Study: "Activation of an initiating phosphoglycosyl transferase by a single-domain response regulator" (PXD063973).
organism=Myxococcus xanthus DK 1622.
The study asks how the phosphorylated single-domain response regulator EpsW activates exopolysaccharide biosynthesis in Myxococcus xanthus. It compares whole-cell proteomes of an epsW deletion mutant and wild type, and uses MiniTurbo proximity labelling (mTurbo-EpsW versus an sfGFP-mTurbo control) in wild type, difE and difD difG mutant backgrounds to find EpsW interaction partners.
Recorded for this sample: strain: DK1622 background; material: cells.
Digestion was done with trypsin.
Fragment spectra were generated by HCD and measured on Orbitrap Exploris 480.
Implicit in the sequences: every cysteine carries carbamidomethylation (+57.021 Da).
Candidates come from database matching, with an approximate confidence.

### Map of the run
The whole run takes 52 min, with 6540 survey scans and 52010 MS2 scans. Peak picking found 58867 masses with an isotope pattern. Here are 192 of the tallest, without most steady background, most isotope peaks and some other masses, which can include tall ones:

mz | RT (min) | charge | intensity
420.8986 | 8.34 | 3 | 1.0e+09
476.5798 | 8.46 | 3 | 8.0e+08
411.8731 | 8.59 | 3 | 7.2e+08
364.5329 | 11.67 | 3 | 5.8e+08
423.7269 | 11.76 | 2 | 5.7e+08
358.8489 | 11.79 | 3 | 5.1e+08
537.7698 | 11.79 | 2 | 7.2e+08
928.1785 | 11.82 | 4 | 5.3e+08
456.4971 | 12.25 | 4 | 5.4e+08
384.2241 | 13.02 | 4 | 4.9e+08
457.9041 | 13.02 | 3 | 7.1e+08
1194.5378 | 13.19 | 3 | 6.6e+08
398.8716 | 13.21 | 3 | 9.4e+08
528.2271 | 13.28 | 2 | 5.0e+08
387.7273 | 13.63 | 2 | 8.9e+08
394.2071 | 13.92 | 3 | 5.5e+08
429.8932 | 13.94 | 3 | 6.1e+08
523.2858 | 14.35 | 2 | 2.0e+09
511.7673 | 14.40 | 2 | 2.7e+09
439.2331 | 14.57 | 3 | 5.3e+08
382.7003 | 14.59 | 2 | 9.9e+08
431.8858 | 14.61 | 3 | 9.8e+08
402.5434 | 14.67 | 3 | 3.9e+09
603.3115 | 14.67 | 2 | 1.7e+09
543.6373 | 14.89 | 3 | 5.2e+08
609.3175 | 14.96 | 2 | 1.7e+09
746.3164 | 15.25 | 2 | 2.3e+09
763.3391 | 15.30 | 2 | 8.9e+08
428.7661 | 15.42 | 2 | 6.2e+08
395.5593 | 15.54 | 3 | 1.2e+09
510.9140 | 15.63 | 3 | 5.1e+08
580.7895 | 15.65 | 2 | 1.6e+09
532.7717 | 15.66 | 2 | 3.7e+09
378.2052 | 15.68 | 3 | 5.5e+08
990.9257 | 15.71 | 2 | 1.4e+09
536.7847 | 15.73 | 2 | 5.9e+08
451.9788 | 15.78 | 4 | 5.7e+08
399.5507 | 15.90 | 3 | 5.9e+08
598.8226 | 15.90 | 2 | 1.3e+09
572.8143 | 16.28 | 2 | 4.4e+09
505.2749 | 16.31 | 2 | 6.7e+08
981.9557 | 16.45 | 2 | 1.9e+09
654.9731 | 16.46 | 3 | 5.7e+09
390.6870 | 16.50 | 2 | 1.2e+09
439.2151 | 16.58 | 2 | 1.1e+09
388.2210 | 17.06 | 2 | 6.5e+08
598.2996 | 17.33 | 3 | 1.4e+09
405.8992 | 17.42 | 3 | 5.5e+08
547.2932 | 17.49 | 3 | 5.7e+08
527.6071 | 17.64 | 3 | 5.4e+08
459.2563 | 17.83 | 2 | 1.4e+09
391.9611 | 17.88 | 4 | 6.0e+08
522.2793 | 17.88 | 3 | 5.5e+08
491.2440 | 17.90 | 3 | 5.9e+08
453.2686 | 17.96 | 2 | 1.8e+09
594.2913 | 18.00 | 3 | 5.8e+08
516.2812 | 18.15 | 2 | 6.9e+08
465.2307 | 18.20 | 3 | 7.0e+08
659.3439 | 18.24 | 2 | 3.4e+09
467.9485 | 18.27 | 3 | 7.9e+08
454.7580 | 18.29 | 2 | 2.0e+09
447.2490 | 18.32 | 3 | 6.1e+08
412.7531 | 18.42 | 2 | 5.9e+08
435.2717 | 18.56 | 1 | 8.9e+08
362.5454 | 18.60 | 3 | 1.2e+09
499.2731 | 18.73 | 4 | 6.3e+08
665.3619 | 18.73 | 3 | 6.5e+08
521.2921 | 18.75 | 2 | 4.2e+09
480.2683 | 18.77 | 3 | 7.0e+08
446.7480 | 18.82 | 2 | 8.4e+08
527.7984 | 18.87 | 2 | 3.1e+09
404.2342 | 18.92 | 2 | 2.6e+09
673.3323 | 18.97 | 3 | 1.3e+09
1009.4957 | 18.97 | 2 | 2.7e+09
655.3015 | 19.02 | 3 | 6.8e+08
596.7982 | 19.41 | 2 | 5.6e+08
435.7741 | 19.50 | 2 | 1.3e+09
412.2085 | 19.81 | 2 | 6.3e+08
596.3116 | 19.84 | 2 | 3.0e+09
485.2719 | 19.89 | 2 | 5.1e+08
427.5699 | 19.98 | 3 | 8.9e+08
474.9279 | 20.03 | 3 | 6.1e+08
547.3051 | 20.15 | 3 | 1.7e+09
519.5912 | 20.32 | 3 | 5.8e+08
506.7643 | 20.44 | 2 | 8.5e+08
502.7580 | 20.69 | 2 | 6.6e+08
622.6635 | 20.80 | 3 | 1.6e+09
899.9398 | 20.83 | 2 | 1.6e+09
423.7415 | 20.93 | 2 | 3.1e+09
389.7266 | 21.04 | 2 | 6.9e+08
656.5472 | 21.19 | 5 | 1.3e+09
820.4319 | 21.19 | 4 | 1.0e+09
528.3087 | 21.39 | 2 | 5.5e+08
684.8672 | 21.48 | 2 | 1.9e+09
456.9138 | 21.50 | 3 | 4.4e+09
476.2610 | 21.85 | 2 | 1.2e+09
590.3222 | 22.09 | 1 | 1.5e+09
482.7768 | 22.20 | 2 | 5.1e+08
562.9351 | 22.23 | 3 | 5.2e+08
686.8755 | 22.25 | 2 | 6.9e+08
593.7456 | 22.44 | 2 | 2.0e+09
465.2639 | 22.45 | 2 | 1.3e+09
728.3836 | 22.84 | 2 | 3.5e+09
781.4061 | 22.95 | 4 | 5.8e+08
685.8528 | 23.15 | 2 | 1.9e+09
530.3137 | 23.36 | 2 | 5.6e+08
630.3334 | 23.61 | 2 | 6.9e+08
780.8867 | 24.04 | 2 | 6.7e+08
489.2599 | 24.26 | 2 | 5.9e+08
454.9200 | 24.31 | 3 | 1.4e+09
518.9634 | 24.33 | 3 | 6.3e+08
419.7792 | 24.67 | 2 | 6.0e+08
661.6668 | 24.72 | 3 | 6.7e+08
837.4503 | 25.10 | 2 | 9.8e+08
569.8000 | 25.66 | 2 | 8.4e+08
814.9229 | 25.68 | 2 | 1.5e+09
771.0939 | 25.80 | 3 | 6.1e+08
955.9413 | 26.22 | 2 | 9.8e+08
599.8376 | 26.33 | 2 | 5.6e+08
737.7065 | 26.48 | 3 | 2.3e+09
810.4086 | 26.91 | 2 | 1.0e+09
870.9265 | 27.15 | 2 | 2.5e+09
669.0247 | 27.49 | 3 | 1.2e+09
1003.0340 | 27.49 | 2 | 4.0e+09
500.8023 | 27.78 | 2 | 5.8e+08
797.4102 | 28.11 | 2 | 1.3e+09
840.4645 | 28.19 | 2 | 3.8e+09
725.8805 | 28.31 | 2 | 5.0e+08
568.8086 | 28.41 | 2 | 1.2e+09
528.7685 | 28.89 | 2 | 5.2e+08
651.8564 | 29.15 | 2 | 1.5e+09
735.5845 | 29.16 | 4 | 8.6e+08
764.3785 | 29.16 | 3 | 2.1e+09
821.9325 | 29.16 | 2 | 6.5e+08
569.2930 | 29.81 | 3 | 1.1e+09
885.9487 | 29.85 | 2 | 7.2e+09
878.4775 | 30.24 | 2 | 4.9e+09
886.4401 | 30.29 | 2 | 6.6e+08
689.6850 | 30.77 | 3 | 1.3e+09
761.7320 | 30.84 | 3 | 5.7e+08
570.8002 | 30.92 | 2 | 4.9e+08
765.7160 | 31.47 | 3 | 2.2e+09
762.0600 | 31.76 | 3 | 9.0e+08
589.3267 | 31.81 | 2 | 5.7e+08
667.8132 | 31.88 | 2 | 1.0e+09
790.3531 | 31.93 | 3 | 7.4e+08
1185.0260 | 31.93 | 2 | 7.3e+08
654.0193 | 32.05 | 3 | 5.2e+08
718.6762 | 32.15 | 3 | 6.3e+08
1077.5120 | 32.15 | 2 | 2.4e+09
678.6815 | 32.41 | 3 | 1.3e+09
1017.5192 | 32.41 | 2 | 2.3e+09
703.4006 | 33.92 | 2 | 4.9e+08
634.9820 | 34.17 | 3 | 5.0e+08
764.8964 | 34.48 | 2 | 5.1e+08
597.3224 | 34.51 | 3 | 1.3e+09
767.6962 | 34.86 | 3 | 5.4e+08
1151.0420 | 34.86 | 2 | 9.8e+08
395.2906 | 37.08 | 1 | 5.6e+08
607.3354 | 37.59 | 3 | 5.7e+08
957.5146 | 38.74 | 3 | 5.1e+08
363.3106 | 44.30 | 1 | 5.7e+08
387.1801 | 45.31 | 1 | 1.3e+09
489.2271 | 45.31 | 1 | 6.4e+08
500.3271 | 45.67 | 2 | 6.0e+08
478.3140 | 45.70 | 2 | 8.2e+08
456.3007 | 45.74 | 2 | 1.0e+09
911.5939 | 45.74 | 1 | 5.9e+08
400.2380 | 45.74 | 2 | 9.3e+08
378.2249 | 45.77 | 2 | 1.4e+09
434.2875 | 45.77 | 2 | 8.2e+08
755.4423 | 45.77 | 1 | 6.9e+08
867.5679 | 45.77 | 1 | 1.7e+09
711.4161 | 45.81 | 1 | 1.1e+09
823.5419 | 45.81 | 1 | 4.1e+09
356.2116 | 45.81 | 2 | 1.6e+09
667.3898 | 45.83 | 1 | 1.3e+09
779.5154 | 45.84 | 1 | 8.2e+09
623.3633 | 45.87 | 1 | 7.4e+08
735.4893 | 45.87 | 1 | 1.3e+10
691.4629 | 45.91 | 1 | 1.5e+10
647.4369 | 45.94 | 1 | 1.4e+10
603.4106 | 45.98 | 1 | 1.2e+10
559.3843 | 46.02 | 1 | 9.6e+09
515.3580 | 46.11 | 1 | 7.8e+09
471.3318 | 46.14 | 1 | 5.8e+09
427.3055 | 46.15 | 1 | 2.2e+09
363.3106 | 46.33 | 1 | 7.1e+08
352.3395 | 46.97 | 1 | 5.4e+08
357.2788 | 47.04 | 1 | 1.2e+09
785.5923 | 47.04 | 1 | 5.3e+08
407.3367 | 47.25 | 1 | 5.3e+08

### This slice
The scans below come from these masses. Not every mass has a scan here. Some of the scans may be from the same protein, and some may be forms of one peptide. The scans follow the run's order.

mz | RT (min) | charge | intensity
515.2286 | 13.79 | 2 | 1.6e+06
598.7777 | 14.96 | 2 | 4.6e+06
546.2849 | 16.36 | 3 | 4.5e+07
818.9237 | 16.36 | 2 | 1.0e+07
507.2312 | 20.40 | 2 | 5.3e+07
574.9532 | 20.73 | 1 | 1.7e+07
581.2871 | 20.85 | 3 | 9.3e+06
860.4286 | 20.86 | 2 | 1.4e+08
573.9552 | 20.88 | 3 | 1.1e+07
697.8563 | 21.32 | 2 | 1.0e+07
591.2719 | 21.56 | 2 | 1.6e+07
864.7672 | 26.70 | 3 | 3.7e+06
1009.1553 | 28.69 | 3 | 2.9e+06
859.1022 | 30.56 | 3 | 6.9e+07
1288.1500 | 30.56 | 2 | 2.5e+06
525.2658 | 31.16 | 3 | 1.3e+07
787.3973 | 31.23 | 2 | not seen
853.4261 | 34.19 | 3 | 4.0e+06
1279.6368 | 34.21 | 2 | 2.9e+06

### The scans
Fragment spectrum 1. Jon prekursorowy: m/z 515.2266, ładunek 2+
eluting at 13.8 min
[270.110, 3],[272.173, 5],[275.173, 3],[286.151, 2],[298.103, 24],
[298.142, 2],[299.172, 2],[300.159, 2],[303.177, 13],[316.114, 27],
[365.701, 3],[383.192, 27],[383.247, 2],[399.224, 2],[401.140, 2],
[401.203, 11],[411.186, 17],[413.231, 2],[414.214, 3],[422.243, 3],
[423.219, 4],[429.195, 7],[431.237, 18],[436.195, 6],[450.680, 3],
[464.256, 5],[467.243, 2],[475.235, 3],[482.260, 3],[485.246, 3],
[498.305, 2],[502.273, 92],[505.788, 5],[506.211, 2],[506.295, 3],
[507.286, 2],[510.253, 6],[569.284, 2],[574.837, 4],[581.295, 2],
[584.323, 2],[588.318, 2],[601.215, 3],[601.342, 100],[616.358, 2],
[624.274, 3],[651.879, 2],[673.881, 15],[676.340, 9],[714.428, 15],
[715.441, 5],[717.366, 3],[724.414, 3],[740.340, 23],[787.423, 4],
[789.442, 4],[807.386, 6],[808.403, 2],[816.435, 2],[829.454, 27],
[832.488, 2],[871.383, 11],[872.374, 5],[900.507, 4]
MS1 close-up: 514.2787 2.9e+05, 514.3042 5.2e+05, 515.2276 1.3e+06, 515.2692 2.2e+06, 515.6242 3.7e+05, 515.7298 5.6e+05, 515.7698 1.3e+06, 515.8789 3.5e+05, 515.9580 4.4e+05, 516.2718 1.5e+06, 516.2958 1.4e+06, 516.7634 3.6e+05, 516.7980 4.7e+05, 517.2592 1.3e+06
Interpretation: SAMGNM[+15.9949]FGAK
How sure: good, 90%
Close rivals: n/a
Fragment assignments:
* 740.340 = y7
* 871.383 = y8
* 676.340 = y7-CH4SO
* 436.195 = y8^2+
* 807.386 = y8-CH4SO
* 422.243 = y4
* 275.173 = y3
* 569.284 = y5
Likely also present: EADIVAQAGR [z=2] - y3 303.177, b3 316.114, y4 431.237, y5 502.273, y6 601.342, y7 714.428, y8 829.454

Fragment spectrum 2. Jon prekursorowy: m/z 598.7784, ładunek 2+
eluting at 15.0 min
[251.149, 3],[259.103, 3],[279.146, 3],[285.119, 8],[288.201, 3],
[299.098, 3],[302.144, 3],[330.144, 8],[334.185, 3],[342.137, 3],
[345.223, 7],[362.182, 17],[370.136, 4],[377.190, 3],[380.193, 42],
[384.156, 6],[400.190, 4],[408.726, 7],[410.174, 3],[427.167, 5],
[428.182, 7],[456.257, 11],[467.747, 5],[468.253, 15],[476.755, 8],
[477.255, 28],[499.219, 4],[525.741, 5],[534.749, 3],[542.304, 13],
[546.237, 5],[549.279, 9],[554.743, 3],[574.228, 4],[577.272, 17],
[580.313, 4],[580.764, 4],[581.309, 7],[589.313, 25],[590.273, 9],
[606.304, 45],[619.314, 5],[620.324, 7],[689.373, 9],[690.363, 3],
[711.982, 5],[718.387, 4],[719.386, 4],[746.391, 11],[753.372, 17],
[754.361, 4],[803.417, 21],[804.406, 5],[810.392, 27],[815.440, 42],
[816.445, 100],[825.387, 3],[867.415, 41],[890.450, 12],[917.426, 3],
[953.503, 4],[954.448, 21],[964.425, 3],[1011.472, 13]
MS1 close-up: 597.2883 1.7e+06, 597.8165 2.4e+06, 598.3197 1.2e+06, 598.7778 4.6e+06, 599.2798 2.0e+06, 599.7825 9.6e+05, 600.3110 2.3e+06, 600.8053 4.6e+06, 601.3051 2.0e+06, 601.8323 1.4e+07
Interpretation: AGNSGGFGGM[+15.9949]GLR
How sure: firm, 99%
Close rivals: n/a
Fragment assignments:
* 606.304 = y6
* 867.415 = y9
* 810.392 = y8
* 954.448 = y10
* 803.417 = y9-CH4SO
* 753.372 = y7
* 542.304 = y6-CH4SO
* 890.450 = y10-CH4SO
* 746.391 = y8-CH4SO
* 549.279 = y5
* 689.373 = y7-CH4SO
* 330.144 = b4
* 345.223 = y3
* 525.741 = y11-H2O^2+
* 574.228 = b7-NH3
* 370.136 = b5-NH3
* 534.749 = y11^2+
* 259.103 = internal-GNS
* 554.743 = y12-NH3^2+
* 288.201 = y2
* 302.144 = a4
* 377.190 = y7^2+

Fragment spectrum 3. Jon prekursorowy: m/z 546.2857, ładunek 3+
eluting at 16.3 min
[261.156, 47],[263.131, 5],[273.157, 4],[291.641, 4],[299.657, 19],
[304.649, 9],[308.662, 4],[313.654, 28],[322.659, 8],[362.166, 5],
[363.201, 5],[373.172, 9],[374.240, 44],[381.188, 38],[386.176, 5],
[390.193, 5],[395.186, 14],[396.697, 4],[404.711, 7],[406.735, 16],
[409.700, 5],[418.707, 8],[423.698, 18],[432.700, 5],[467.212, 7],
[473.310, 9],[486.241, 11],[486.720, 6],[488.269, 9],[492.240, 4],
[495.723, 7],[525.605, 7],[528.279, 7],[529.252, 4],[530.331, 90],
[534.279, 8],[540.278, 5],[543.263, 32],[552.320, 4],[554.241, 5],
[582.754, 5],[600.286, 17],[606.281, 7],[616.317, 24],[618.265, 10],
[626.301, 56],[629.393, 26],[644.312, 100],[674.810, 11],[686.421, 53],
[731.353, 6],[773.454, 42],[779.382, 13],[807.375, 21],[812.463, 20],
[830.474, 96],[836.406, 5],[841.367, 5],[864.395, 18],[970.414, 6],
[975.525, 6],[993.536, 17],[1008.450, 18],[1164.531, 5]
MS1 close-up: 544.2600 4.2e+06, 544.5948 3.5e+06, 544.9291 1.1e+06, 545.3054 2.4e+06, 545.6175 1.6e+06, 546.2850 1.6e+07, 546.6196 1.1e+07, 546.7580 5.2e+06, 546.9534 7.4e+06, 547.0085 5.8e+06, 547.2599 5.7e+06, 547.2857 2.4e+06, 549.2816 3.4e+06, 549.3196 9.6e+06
Interpretation: GRGGGTGTYGSGVGVLGGK
How sure: firm, 99%
Close rivals: n/a
Fragment assignments:
* 644.312 = b8
* 830.474 = y10
* 530.331 = y6
* 626.301 = b8-H2O
* 686.421 = y8
* 261.156 = y3
* 374.240 = y4
* 773.454 = y9
* 543.263 = b7
* 313.654 = b8-H2O^2+
* 629.393 = y7
* 616.317 = a8
* 807.375 = b9
* 812.463 = y10-H2O
* 1008.450 = b12
* 864.395 = b10
* 423.698 = b10-H2O^2+
* 993.536 = y11
* 406.735 = y10-H2O^2+
* 395.186 = b9-H2O^2+
* 779.382 = a9
* 486.241 = b6
* 473.310 = y5
* 488.269 = y11-H2O^2+
* 322.659 = b8^2+
* 467.212 = b11-H2O^2+
* 495.723 = b12-H2O^2+
* 975.525 = y11-H2O
* 540.278 = p-H2O^3+
* 1164.531 = b14
* 432.700 = b10^2+
* 263.131 = b7-H2O^2+
Likely also present: CKHEPALLAGHEDSFETSR [z=4] - y3 363.201, y4 492.240, b7 836.406, y7 841.367, y8 970.414

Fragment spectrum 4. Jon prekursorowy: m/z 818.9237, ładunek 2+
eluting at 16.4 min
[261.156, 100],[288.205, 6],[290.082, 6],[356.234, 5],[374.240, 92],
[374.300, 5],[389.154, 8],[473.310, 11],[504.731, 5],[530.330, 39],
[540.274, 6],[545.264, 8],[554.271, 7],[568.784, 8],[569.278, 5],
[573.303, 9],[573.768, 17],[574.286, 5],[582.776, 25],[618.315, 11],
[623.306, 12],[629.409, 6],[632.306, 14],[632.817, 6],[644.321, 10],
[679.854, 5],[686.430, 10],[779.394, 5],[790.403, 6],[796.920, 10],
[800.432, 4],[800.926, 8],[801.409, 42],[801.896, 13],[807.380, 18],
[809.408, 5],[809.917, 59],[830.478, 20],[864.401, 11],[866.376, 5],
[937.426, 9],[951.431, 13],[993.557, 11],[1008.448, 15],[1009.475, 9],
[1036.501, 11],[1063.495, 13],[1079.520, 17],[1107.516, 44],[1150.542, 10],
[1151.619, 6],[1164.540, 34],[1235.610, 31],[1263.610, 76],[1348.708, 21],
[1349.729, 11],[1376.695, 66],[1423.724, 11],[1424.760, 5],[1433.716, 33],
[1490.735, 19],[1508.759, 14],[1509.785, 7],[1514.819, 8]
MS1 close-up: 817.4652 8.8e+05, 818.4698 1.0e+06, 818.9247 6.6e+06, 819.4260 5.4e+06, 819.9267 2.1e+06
The same neutral mass as scan 3, in a different charge state and at about the same time. Recurring here: scan 3's b12, b14, y3, y4, y5, y6, y8 and y10.
Interpretation: GRGGGTGTYGSGVGVLGGK
How sure: firm, 99%
Close rivals: n/a
Fragment assignments:
* 261.156 = y3
* 374.240 = y4
* 1263.610 = b15
* 1376.695 = b16
* 809.917 = p-H2O^2+
* 1107.516 = b13
* 530.330 = y6
* 1164.540 = b14
* 1433.716 = b17
* 1235.610 = y14-NH3
* 582.776 = b14^2+
* 1348.708 = y16-H2O
* 830.478 = y10
* 1490.735 = b18
* 807.380 = b9
* 1079.520 = a13
* 573.768 = b14-H2O^2+
* 1008.448 = b12
* 632.306 = b15^2+
* 951.431 = b11
* 623.306 = b15-H2O^2+
* 864.401 = b10
* 473.310 = y5
* 1423.724 = y17
* 618.315 = y14-NH3^2+
* 644.321 = b8
* 686.430 = y8
* 545.264 = b13-H2O^2+
* 554.271 = b13^2+
* 629.409 = y7
* 1151.619 = y13
* 790.403 = y18^2+
* 504.731 = b12^2+
* 679.854 = b16-H2O^2+

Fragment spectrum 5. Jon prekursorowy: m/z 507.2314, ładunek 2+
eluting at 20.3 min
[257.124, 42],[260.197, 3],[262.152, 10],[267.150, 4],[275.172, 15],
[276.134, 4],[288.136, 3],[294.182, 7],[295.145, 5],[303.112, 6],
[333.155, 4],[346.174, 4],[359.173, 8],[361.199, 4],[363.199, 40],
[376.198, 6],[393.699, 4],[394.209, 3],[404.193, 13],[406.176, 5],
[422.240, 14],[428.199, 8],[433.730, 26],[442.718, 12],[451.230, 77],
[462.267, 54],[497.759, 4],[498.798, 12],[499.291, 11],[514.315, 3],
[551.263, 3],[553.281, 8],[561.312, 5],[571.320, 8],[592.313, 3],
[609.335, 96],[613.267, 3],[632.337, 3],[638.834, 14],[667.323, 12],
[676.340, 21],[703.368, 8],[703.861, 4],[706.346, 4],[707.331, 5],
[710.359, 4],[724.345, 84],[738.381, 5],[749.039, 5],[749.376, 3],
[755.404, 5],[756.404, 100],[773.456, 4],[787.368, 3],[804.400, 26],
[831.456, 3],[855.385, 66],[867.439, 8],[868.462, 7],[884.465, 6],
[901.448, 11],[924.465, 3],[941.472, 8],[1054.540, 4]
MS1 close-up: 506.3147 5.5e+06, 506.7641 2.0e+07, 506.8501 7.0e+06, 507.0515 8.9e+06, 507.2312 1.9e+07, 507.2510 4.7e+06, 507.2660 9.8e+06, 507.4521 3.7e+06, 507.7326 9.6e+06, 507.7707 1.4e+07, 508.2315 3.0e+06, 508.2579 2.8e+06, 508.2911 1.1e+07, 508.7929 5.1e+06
Against scan 1, the neutral mass is about 15.99 Da lighter. The peaks in common include scan 1's y3 and y4. Shifted by that mass, divided by the ion's charge: that scan's y5 to 553.281, y7 to 724.345, y8 to 855.385, y8^2+ to 428.199.
Interpretation: SAMGNMFGAK
How sure: firm, 99%
Close rivals: n/a
Fragment assignments:
* 724.345 = y7
* 855.385 = y8
* 275.172 = y3
* 422.240 = y4
* 667.323 = y6
* 553.281 = y5
* 428.199 = y8^2+
* 303.112 = internal-MGN
* 276.134 = internal-FGA
Likely also present: AGQFFVTSR [z=2] - b3 257.124, y2 262.152, y3 363.199, b4 404.193, y4 462.267, b5 551.263, y5 609.335, y6 756.404, y7 884.465

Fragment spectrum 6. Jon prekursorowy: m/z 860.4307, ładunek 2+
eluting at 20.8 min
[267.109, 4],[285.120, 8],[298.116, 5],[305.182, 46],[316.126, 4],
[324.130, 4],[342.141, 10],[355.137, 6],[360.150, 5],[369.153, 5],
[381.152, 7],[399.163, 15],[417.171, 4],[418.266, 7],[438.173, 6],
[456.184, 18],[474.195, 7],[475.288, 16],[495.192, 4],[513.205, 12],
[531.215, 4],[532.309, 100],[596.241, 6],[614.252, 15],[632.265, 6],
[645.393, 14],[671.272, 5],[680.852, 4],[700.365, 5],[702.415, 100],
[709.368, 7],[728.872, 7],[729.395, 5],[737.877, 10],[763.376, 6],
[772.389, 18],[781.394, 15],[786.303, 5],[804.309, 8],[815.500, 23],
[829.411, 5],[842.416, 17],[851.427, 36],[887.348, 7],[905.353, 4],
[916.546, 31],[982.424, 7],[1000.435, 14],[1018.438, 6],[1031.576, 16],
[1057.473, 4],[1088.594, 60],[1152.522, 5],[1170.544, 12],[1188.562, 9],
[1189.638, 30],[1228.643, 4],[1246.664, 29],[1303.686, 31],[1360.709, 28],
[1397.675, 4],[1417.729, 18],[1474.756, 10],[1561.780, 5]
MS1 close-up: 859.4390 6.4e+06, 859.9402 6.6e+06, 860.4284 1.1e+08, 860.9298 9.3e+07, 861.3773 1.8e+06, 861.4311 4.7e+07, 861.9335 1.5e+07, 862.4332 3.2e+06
Interpretation: GTSGGGGGTGDTIGIGGIGTK
How sure: firm, 99%
Close rivals: n/a
Fragment assignments:
* 532.309 = y6
* 702.415 = y8
* 1088.594 = y12
* 305.182 = y3
* 851.427 = p-H2O^2+
* 916.546 = y10
* 1303.686 = y15
* 1189.638 = y13
* 1246.664 = y14
* 1360.709 = y16
* 815.500 = y9
* 772.389 = y19-H2O^2+
* 1417.729 = y17
* 456.184 = b7-H2O
* 1031.576 = y11
* 475.288 = y5
* 614.252 = b9-H2O
* 781.394 = y19^2+
* 399.163 = b6-H2O
* 1000.435 = b13-H2O
* 645.393 = y7
* 513.205 = b8-H2O
* 1170.544 = b15-H2O
* 342.141 = b5-H2O
* 737.877 = y18^2+
* 1474.756 = y18
* 804.309 = b11
* 285.120 = b4-H2O
* 418.266 = y4
* 728.872 = y18-H2O^2+
* 709.368 = y17^2+
* 474.195 = b7
* 887.348 = b12-H2O
* 1018.438 = b13
* 632.265 = b9
* 1561.780 = y19
* 786.303 = b11-H2O
* 671.272 = b10-H2O
* 700.365 = y17-H2O^2+
* 360.150 = b5
* 531.215 = b8
* 680.852 = y16^2+
* 1228.643 = y14-H2O
* 417.171 = b6
* 1397.675 = b18-H2O
* 905.353 = b12

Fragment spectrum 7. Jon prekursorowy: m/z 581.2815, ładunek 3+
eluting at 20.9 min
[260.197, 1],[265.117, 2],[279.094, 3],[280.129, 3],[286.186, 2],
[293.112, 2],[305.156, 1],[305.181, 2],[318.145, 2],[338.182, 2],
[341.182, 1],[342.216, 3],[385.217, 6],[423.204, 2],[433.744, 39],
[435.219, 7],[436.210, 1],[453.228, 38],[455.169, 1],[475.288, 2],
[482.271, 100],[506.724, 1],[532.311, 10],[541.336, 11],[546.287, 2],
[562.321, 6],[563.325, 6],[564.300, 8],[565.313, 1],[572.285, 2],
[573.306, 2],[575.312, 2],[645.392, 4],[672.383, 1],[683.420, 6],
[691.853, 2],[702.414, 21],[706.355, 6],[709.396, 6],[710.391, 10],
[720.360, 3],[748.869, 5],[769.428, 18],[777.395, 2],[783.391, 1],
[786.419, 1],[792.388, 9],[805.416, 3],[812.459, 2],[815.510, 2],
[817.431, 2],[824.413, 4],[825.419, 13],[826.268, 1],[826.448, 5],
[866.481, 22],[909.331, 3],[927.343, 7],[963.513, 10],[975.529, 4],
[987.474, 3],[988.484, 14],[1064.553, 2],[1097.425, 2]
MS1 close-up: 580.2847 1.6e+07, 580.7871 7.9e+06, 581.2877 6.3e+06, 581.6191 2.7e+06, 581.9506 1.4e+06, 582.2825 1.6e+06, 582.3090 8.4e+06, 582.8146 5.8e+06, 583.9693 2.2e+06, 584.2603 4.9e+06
Against scan 6, this peptide measures about 21.98 Da heavier. Recurring here: that scan's y3, y5, y6, y7, y8 and y9. Moved by the same mass, divided by the ion's charge: scan 6's b12 to 927.343, y16^2+ to 691.853, y17^2+ to 720.360, y18^2+ to 748.869, y19^2+ to 792.388.
Interpretation: GTSGGGGGTGDTIGIGGIGTK with a sodium ion in place of a proton (+21.982 Da); the site is not settled
How sure: good, 90%
Close rivals: n/a
Fragment assignments:
* 702.414 = y8
* 532.311 = y6
* 792.388 = y19^2+
* 927.343 = b12
* 748.869 = y18^2+
* 645.392 = y7
* 909.331 = b12-H2O
* 720.360 = y17^2+
* 815.510 = y9
* 475.288 = y5
* 691.853 = y16^2+
* 305.181 = y3
* 783.391 = y19-H2O^2+

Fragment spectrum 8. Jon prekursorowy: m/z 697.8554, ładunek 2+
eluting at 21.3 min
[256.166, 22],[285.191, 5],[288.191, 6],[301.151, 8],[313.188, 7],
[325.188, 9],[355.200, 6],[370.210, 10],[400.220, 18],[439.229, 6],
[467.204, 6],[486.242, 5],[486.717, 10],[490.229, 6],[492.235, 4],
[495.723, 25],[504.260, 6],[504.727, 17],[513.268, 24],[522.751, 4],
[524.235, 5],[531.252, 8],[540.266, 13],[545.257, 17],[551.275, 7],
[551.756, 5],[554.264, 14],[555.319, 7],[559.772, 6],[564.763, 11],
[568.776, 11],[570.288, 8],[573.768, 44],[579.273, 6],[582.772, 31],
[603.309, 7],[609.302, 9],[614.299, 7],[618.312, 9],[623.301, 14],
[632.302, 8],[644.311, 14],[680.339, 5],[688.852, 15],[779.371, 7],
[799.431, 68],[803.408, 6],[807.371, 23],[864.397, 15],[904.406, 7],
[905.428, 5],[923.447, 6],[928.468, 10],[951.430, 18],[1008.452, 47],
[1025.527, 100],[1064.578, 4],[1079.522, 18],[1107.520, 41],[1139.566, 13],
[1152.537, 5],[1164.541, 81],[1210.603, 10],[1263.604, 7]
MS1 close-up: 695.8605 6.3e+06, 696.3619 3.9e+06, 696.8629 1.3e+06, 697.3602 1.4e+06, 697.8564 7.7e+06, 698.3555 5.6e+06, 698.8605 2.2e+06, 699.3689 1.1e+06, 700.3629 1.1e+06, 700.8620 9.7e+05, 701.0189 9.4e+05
Against scan 4, the neutral mass is about 242.14 Da lighter. The peaks in common include that scan's b12, b12^2+, b13, b13^2+, b14, b14^2+, b15 and b15^2+. Shifted by that mass: that scan's y6 to 288.191 (y3 here).
Interpretation: GRGGGTGTYGSGVGVL
How sure: firm, 99%
Close rivals: n/a
Fragment assignments:
* 1164.541 = b14
* 1008.452 = b12
* 573.768 = b14-H2O^2+
* 1107.520 = b13
* 582.772 = b14^2+
* 495.723 = b12-H2O^2+
* 807.371 = b9
* 256.166 = internal-VGV
* 1079.522 = a13
* 951.430 = b11
* 545.257 = b13-H2O^2+
* 504.727 = b12^2+
* 864.397 = b10
* 688.852 = p-H2O^2+
* 644.311 = b8
* 554.264 = b13^2+
* 623.301 = b15-H2O^2+
* 632.302 = b15^2+
* 301.151 = internal-GSGV
* 313.188 = internal-GVGV
* 1263.604 = b15
* 288.191 = y3
* 486.242 = b6

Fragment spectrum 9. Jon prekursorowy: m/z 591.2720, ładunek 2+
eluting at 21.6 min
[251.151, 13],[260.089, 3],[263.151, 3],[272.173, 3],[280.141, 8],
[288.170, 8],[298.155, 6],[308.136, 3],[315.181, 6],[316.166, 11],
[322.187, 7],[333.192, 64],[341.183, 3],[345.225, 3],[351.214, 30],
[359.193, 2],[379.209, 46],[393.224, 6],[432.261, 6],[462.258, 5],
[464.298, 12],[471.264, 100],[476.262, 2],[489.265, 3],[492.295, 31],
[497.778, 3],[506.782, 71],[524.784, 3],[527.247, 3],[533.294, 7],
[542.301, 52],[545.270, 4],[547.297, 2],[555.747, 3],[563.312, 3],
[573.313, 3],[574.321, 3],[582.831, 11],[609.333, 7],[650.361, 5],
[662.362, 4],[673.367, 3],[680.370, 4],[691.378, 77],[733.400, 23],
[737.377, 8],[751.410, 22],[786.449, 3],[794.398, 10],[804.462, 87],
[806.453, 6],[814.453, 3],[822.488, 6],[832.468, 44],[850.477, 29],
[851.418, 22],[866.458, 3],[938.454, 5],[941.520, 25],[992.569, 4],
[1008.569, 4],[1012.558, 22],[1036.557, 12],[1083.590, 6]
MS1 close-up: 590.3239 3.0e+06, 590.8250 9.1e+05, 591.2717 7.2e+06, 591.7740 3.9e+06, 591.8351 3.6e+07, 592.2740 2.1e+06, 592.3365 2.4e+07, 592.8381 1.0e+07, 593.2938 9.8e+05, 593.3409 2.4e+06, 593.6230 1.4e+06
Interpretation: AGN[+0.9840]SGGFGGMGLR
How sure: good, 90%
Close rivals: n/a
Fragment assignments:
* 851.418 = y9
* 794.398 = y8
* 737.377 = y7
* 533.294 = y5
* 938.454 = y10
* 527.247 = y11^2+
* 555.747 = y12^2+
* 345.225 = y3
* 476.262 = y4

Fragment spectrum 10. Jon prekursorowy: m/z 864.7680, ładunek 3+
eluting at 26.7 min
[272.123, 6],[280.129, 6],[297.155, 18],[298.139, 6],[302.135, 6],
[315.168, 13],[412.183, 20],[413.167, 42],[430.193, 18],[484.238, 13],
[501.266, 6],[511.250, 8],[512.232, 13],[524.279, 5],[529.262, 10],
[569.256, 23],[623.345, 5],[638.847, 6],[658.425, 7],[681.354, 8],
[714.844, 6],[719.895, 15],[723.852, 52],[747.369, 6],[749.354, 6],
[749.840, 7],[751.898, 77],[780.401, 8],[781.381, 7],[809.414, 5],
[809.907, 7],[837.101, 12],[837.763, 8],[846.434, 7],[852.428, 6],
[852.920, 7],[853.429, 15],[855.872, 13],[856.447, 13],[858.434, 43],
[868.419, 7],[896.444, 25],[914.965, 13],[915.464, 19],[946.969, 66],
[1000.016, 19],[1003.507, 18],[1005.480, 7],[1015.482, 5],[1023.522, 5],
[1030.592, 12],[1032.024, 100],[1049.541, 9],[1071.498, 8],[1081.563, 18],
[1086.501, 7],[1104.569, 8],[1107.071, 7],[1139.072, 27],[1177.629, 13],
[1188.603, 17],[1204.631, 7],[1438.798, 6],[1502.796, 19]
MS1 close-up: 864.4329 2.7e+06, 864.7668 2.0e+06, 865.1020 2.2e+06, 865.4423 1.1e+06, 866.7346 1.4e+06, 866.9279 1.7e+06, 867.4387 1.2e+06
Interpretation: QSVDVGITSSDPEVM[+15.9949]GSLDKELIR picked at isotope +1
How sure: firm, 99%
Close rivals: n/a
Fragment assignments:
* 1032.024 = y19^2+
* 751.898 = y13^2+
* 946.969 = y17^2+
* 858.434 = p-H2O^3+
* 413.167 = b4-NH3
* 1139.072 = y21^2+
* 896.444 = y16^2+
* 569.256 = b6-NH3
* 412.183 = b4-H2O
* 1502.796 = y13
* 1000.016 = y19-CH4SO^2+
* 915.464 = y17-CH4SO^2+ isotope
* 1003.507 = y18^2+
* 430.193 = b4
* 1081.563 = y20^2+
* 297.155 = b3-H2O
* 1188.603 = y22^2+
* 719.895 = y13-CH4SO^2+
* 914.965 = y17-CH4SO^2+
* 512.232 = b5-NH3
* 1177.629 = y10
* 315.168 = b3
* 1030.592 = y9
* 529.262 = b5
* 511.250 = b5-H2O
* 1071.498 = b11-H2O
* 681.354 = b7-H2O
* 658.425 = y5
* 1107.071 = y21-CH4SO^2+
* 852.920 = y15^2+
* 302.135 = internal-SVD
* 501.266 = a5
* 272.123 = internal-DVG
* 1438.798 = y13-CH4SO
* 298.139 = b3-NH3
* 638.847 = y11^2+
* 809.414 = y14^2+

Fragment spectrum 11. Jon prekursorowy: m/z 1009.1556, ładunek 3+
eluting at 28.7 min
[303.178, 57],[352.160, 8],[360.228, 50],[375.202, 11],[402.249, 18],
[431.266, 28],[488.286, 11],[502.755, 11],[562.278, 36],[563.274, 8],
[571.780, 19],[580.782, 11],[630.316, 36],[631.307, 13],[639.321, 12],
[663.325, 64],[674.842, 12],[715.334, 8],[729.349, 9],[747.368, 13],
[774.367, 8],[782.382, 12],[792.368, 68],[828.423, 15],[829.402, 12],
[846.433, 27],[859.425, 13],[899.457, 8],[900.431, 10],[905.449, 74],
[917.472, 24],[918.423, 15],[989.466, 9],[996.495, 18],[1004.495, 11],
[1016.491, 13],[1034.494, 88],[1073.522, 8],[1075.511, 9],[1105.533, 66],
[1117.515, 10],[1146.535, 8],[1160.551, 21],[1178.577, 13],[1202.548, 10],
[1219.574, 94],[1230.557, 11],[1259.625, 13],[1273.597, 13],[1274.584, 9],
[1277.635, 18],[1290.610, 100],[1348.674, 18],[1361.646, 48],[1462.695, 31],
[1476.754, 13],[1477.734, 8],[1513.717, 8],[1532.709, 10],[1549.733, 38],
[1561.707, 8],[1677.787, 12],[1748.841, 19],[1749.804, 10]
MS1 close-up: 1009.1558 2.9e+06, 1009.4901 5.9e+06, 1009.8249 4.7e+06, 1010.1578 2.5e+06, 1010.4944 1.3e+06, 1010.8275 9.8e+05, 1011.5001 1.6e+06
Interpretation: FVIAGN[+0.9840]GSVASSSVAQSTAANAELETCVAGR
How sure: good, 95%
Close rivals: n/a
Fragment assignments:
* 1290.610 = y12
* 1219.574 = y11
* 1034.494 = y9
* 905.449 = y8
* 792.368 = y7
* 1105.533 = y10
* 663.325 = y6
* 303.178 = y3
* 360.228 = b3
* 1361.646 = y13
* 1549.733 = y15
* 562.278 = y5
* 1462.695 = y14
* 431.266 = b4
* 846.433 = b9
* 917.472 = b10
* 1160.551 = b13-H2O
* 1748.841 = y17
* 1348.674 = b15
* 1277.635 = b14
* 402.249 = y4
* 828.423 = b9-H2O
* 1273.597 = y12-NH3
* 1178.577 = b13
* 747.368 = b8
* 1259.625 = b14-H2O
* 1016.491 = y9-H2O
* 1677.787 = y16
* 829.402 = b9-NH3
* 1004.495 = b11
* 488.286 = b5
* 1202.548 = y11-NH3
* 1532.709 = y15-NH3
* 729.349 = b8-H2O
* 899.457 = b10-H2O
* 1073.522 = b12-H2O

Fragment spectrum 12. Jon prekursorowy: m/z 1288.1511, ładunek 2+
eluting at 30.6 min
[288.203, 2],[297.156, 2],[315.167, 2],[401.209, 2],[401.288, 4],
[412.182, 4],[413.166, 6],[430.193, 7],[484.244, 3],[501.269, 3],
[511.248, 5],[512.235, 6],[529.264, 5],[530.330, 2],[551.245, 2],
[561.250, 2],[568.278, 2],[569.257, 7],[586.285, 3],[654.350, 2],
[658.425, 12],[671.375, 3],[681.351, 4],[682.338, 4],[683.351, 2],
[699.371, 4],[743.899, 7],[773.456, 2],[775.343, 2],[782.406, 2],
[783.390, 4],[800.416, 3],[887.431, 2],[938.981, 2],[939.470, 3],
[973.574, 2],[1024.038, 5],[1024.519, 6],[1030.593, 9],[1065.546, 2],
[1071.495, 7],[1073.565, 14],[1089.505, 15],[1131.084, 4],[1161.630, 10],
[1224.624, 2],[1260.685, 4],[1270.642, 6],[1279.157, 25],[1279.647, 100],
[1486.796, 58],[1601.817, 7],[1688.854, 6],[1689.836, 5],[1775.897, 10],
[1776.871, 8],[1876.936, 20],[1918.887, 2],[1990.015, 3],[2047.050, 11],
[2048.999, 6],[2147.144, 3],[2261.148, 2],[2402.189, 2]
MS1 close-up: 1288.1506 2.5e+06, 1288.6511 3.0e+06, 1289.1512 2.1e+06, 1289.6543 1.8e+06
Interpretation: QSVDVGITSSDPEVMGSLDKELIR
How sure: firm, 99%
Close rivals: n/a
Fragment assignments:
* 1279.647 = p-NH3^2+
* 1486.796 = y13
* 1279.157 = p-H2O^2+
* 1876.936 = y17
* 1089.505 = b11
* 1073.565 = y20^2+
* 658.425 = y5
* 2047.050 = y19
* 1775.897 = y16
* 1161.630 = y10
* 1030.593 = y9
* 569.257 = b6-NH3
* 1601.817 = y14
* 430.193 = b4
* 743.899 = y13^2+
* 1071.495 = b11-H2O
* 1688.854 = y15
* 413.166 = b4-NH3
* 512.235 = b5-NH3
* 1024.038 = y19^2+
* 529.264 = b5
* 511.248 = b5-H2O
* 699.371 = b7
* 1260.685 = y11
* 682.338 = b7-NH3
* 1131.084 = y21^2+
* 401.288 = y3
* 412.182 = b4-H2O
* 783.390 = b8-NH3
* 681.351 = b7-H2O
* 586.285 = b6
* 501.269 = a5
* 1990.015 = y18
* 800.416 = b8
* 671.375 = a7
* 773.456 = y6
* 530.330 = y4
* 782.406 = b8-H2O
* 938.981 = y17^2+
* 568.278 = b6-H2O
* 973.574 = y8
* 297.156 = b3-H2O
* 2261.148 = y21
* 315.167 = b3
* 288.203 = y2

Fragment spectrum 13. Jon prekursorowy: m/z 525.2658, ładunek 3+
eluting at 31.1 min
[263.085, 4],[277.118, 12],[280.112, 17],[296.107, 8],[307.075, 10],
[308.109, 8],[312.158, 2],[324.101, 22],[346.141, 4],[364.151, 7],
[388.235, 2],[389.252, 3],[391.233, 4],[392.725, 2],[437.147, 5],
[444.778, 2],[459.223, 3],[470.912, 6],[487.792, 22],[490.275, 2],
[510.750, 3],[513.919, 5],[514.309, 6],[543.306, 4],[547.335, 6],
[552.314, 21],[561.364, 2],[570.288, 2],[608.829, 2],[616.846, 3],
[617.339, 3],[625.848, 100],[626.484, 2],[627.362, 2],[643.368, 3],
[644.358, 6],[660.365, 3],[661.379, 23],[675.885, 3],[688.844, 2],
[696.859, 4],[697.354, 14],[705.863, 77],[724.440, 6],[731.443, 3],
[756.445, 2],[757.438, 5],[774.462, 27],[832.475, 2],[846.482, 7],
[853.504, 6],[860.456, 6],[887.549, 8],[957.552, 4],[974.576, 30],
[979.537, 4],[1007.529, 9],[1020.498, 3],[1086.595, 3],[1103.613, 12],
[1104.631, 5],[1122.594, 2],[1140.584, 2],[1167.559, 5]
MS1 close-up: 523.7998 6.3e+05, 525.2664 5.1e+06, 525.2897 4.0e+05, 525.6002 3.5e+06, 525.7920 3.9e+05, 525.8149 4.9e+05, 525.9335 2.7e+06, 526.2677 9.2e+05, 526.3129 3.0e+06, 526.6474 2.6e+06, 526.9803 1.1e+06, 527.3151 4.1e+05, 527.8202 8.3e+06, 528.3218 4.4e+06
Interpretation: YCFESLLNRFPK
How sure: firm, 99%
Close rivals: n/a
Fragment assignments:
* 625.848 = y10^2+
* 705.863 = y11^2+
* 974.576 = y8
* 774.462 = y6
* 661.379 = y5
* 487.792 = y8^2+
* 324.101 = b2
* 552.314 = y9^2+
* 697.354 = y11-NH3^2+
* 277.118 = internal-FE
* 1103.613 = y9
* 887.549 = y7
* 296.107 = a2
* 364.151 = internal-FES
* 470.912 = y11^3+
* 547.335 = y4
* 437.147 = internal-CFE
* 757.438 = y6-NH3
* 391.233 = y3
* 696.859 = y11-H2O^2+
* 346.141 = internal-FES-H2O
* 957.552 = y8-NH3
* 543.306 = y9-H2O^2+
* 616.846 = y10-H2O^2+
* 617.339 = y10-NH3^2+
* 1086.595 = y9-NH3

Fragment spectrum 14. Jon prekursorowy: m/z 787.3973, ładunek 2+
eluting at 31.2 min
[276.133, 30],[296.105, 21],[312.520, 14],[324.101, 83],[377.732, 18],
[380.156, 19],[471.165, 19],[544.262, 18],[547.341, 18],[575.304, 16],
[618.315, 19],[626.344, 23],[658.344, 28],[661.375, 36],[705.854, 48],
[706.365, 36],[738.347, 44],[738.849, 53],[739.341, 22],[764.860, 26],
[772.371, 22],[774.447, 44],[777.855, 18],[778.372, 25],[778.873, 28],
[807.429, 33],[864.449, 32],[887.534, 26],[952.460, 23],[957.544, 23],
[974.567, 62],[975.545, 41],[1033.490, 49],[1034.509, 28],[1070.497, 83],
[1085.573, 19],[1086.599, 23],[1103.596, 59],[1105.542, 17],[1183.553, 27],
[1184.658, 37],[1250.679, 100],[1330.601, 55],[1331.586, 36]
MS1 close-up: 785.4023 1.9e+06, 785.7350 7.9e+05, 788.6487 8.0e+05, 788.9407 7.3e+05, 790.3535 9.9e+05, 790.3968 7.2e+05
The same neutral mass as scan 13, in a different charge state and at about the same time. Shared peaks include that scan's b2, y4, y5, y6, y7, y8, y9 and y11^2+.
Interpretation: YCFESLLNRFPK
How sure: firm, 99%
Close rivals: n/a
Fragment assignments:
* 1250.679 = y10
* 324.101 = b2
* 974.567 = y8
* 1103.596 = y9
* 1330.601 = b10
* 705.854 = y11^2+
* 774.447 = y6
* 661.375 = y5
* 778.873 = p-NH3^2+
* 1183.553 = b9
* 887.534 = y7
* 778.372 = p-H2O^2+
* 957.544 = y8-NH3
* 1086.599 = y9-NH3
* 296.105 = a2
* 471.165 = b3
* 547.341 = y4

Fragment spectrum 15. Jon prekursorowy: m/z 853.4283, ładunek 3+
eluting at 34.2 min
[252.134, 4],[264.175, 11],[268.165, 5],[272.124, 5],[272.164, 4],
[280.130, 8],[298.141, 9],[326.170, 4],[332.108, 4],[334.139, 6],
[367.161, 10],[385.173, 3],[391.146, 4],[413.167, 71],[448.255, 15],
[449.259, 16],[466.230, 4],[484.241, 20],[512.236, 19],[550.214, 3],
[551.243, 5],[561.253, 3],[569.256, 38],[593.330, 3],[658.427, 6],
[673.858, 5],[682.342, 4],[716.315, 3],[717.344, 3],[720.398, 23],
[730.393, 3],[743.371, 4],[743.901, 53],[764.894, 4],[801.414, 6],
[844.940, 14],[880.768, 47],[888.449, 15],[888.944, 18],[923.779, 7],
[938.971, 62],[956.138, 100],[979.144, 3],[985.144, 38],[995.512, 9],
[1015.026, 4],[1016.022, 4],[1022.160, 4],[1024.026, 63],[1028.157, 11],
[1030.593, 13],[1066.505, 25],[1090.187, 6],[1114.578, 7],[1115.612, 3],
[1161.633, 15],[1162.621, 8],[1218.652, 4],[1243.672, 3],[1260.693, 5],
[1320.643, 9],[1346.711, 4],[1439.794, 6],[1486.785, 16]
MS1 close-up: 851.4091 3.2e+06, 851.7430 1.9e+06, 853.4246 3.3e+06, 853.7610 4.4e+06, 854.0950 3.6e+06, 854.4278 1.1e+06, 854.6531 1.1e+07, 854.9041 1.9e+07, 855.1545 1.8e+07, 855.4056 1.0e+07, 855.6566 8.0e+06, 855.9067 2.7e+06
Against scan 12, the neutral mass is about 17.02 Da lighter. The peaks in common include that scan's y5, y9, y10, y11, y13, y13^2+, y17^2+ and y19^2+. Moved by the same mass: that scan's b3 to 298.141, b4 to 413.167, b5 to 512.236, b6 to 569.256, b7 to 682.342.
Interpretation: [-17.0265]-QSVDVGITSSDPEVMGSLDKELIR
How sure: firm, 99%
Close rivals: n/a
Fragment assignments:
* 413.167 = b4
* 1024.026 = y19^2+
* 938.971 = y17^2+
* 743.901 = y13^2+
* 569.256 = b6
* 484.241 = a5
* 512.236 = b5
* 888.944 = y16^2+ isotope
* 1486.785 = y13
* 1161.633 = y10
* 888.449 = y16^2+
* 844.940 = y15^2+
* 1030.593 = y9
* 995.512 = y18^2+
* 298.141 = b3
* 280.130 = b3-H2O
* 658.427 = y5
* 801.414 = y14^2+
* 1260.693 = y11
* 551.243 = b6-H2O
* 272.124 = internal-DVG
* 391.146 = internal-TSSD
* 682.342 = b7
* 326.170 = internal-PEV
* 1015.026 = y19-H2O^2+
* 1243.672 = y11-NH3
* 385.173 = a4

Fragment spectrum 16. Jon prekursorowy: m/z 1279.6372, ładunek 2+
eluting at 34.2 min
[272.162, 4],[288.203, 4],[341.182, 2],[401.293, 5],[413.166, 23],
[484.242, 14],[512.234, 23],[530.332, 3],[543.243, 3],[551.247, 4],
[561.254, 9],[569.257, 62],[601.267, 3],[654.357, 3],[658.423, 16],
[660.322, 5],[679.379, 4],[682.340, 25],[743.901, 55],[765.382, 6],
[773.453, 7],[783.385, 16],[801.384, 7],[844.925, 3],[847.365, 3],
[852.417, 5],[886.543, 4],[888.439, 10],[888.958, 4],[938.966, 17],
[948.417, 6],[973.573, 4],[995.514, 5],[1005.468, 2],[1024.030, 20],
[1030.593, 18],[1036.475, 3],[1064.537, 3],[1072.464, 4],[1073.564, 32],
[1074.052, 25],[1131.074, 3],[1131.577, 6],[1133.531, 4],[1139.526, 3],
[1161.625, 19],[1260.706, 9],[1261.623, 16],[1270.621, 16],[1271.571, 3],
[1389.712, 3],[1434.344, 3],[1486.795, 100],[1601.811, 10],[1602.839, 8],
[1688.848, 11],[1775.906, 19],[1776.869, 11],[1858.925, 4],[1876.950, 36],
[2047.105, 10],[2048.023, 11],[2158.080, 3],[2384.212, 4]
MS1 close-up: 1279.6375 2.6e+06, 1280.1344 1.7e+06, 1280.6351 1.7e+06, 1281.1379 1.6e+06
The same neutral mass as scan 15, in a different charge state and at about the same time. Shared peaks include that scan's y11, y13, y13^2+, y15^2+, y16^2+, y17^2+, y18^2+ and y19^2+.
Interpretation: [-17.0265]-QSVDVGITSSDPEVMGSLDKELIR
How sure: firm, 99%
Close rivals: n/a
Fragment assignments:
* 1486.795 = y13
* 569.257 = b6
* 743.901 = y13^2+
* 1876.950 = y17
* 1073.564 = y20^2+
* 682.340 = b7
* 413.166 = b4
* 512.234 = b5
* 1024.030 = y19^2+
* 1161.625 = y10
* 1775.906 = y16
* 1030.593 = y9
* 938.966 = y17^2+
* 1270.621 = p-H2O^2+
* 658.423 = y5
* 783.385 = b8
* 484.242 = a5
* 1688.848 = y15
* 888.439 = y16^2+
* 1601.811 = y14
* 1260.706 = y11
* 773.453 = y6
* 765.382 = b8-H2O
* 1131.577 = y21^2+ isotope
* 852.417 = b9-H2O
* 401.293 = y3
* 995.514 = y18^2+
* 551.247 = b6-H2O
* 288.203 = y2
* 1072.464 = b11
* 1858.925 = y17-H2O
* 973.573 = y8
* 272.162 = internal-GIT
* 886.543 = y7
* 530.332 = y4
* 1131.074 = y21^2+
* 601.267 = internal-PEVMGS
* 844.925 = y15^2+
* 1064.537 = y20-H2O^2+

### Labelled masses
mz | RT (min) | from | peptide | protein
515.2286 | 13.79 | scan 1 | SAMGNM[+15.9949]FGAK | FHA domain/TonB domain protein (Q1D2U8)
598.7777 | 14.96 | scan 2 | AGNSGGFGGM[+15.9949]GLR | FHA domain/TonB domain protein (Q1D2U8)
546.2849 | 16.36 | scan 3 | GRGGGTGTYGSGVGVLGGK | FHA domain/TonB domain protein (Q1D2U8)
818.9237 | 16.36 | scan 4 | GRGGGTGTYGSGVGVLGGK | FHA domain/TonB domain protein (Q1D2U8)
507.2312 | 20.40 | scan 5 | SAMGNMFGAK | FHA domain/TonB domain protein (Q1D2U8)
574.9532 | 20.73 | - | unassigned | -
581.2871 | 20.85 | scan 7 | GTSGGGGGTGDTIGIGGIGTK, carrying a sodium ion in place of a proton (+21.982 Da) at an undetermined site | FHA domain/TonB domain protein (Q1D2U8)
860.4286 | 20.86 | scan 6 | GTSGGGGGTGDTIGIGGIGTK | FHA domain/TonB domain protein (Q1D2U8)
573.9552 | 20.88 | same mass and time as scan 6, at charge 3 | GTSGGGGGTGDTIGIGGIGTK | FHA domain/TonB domain protein (Q1D2U8)
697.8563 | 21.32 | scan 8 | GRGGGTGTYGSGVGVL | FHA domain/TonB domain protein (Q1D2U8)
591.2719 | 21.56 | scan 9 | AGN[+0.9840]SGGFGGMGLR | FHA domain/TonB domain protein (Q1D2U8)
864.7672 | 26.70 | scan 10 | QSVDVGITSSDPEVM[+15.9949]GSLDKELIR picked at isotope +1 | FHA domain/TonB domain protein (Q1D2U8)
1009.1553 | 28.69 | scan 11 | FVIAGN[+0.9840]GSVASSSVAQSTAANAELETCVAGR | FHA domain/TonB domain protein (Q1D2U8)
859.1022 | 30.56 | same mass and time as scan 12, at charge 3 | QSVDVGITSSDPEVMGSLDKELIR | FHA domain/TonB domain protein (Q1D2U8)
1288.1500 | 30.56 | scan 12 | QSVDVGITSSDPEVMGSLDKELIR | FHA domain/TonB domain protein (Q1D2U8)
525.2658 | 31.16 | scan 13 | YCFESLLNRFPK | FHA domain/TonB domain protein (Q1D2U8)
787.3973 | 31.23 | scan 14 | YCFESLLNRFPK | FHA domain/TonB domain protein (Q1D2U8)
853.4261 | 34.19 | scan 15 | [-17.0265]-QSVDVGITSSDPEVMGSLDKELIR | FHA domain/TonB domain protein (Q1D2U8)
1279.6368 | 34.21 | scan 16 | [-17.0265]-QSVDVGITSSDPEVMGSLDKELIR | FHA domain/TonB domain protein (Q1D2U8)

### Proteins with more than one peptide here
- Scans 1, 2, 3, 4, 5, 6, 7, 8, 9, 10, 11, 12, 13, 14, 15 and 16: 8 peptides of FHA domain/TonB domain protein (MXAN_4867, Q1D2U8). These scans cover residues 464-550, 562-573 and 582-612 of its 640 residues.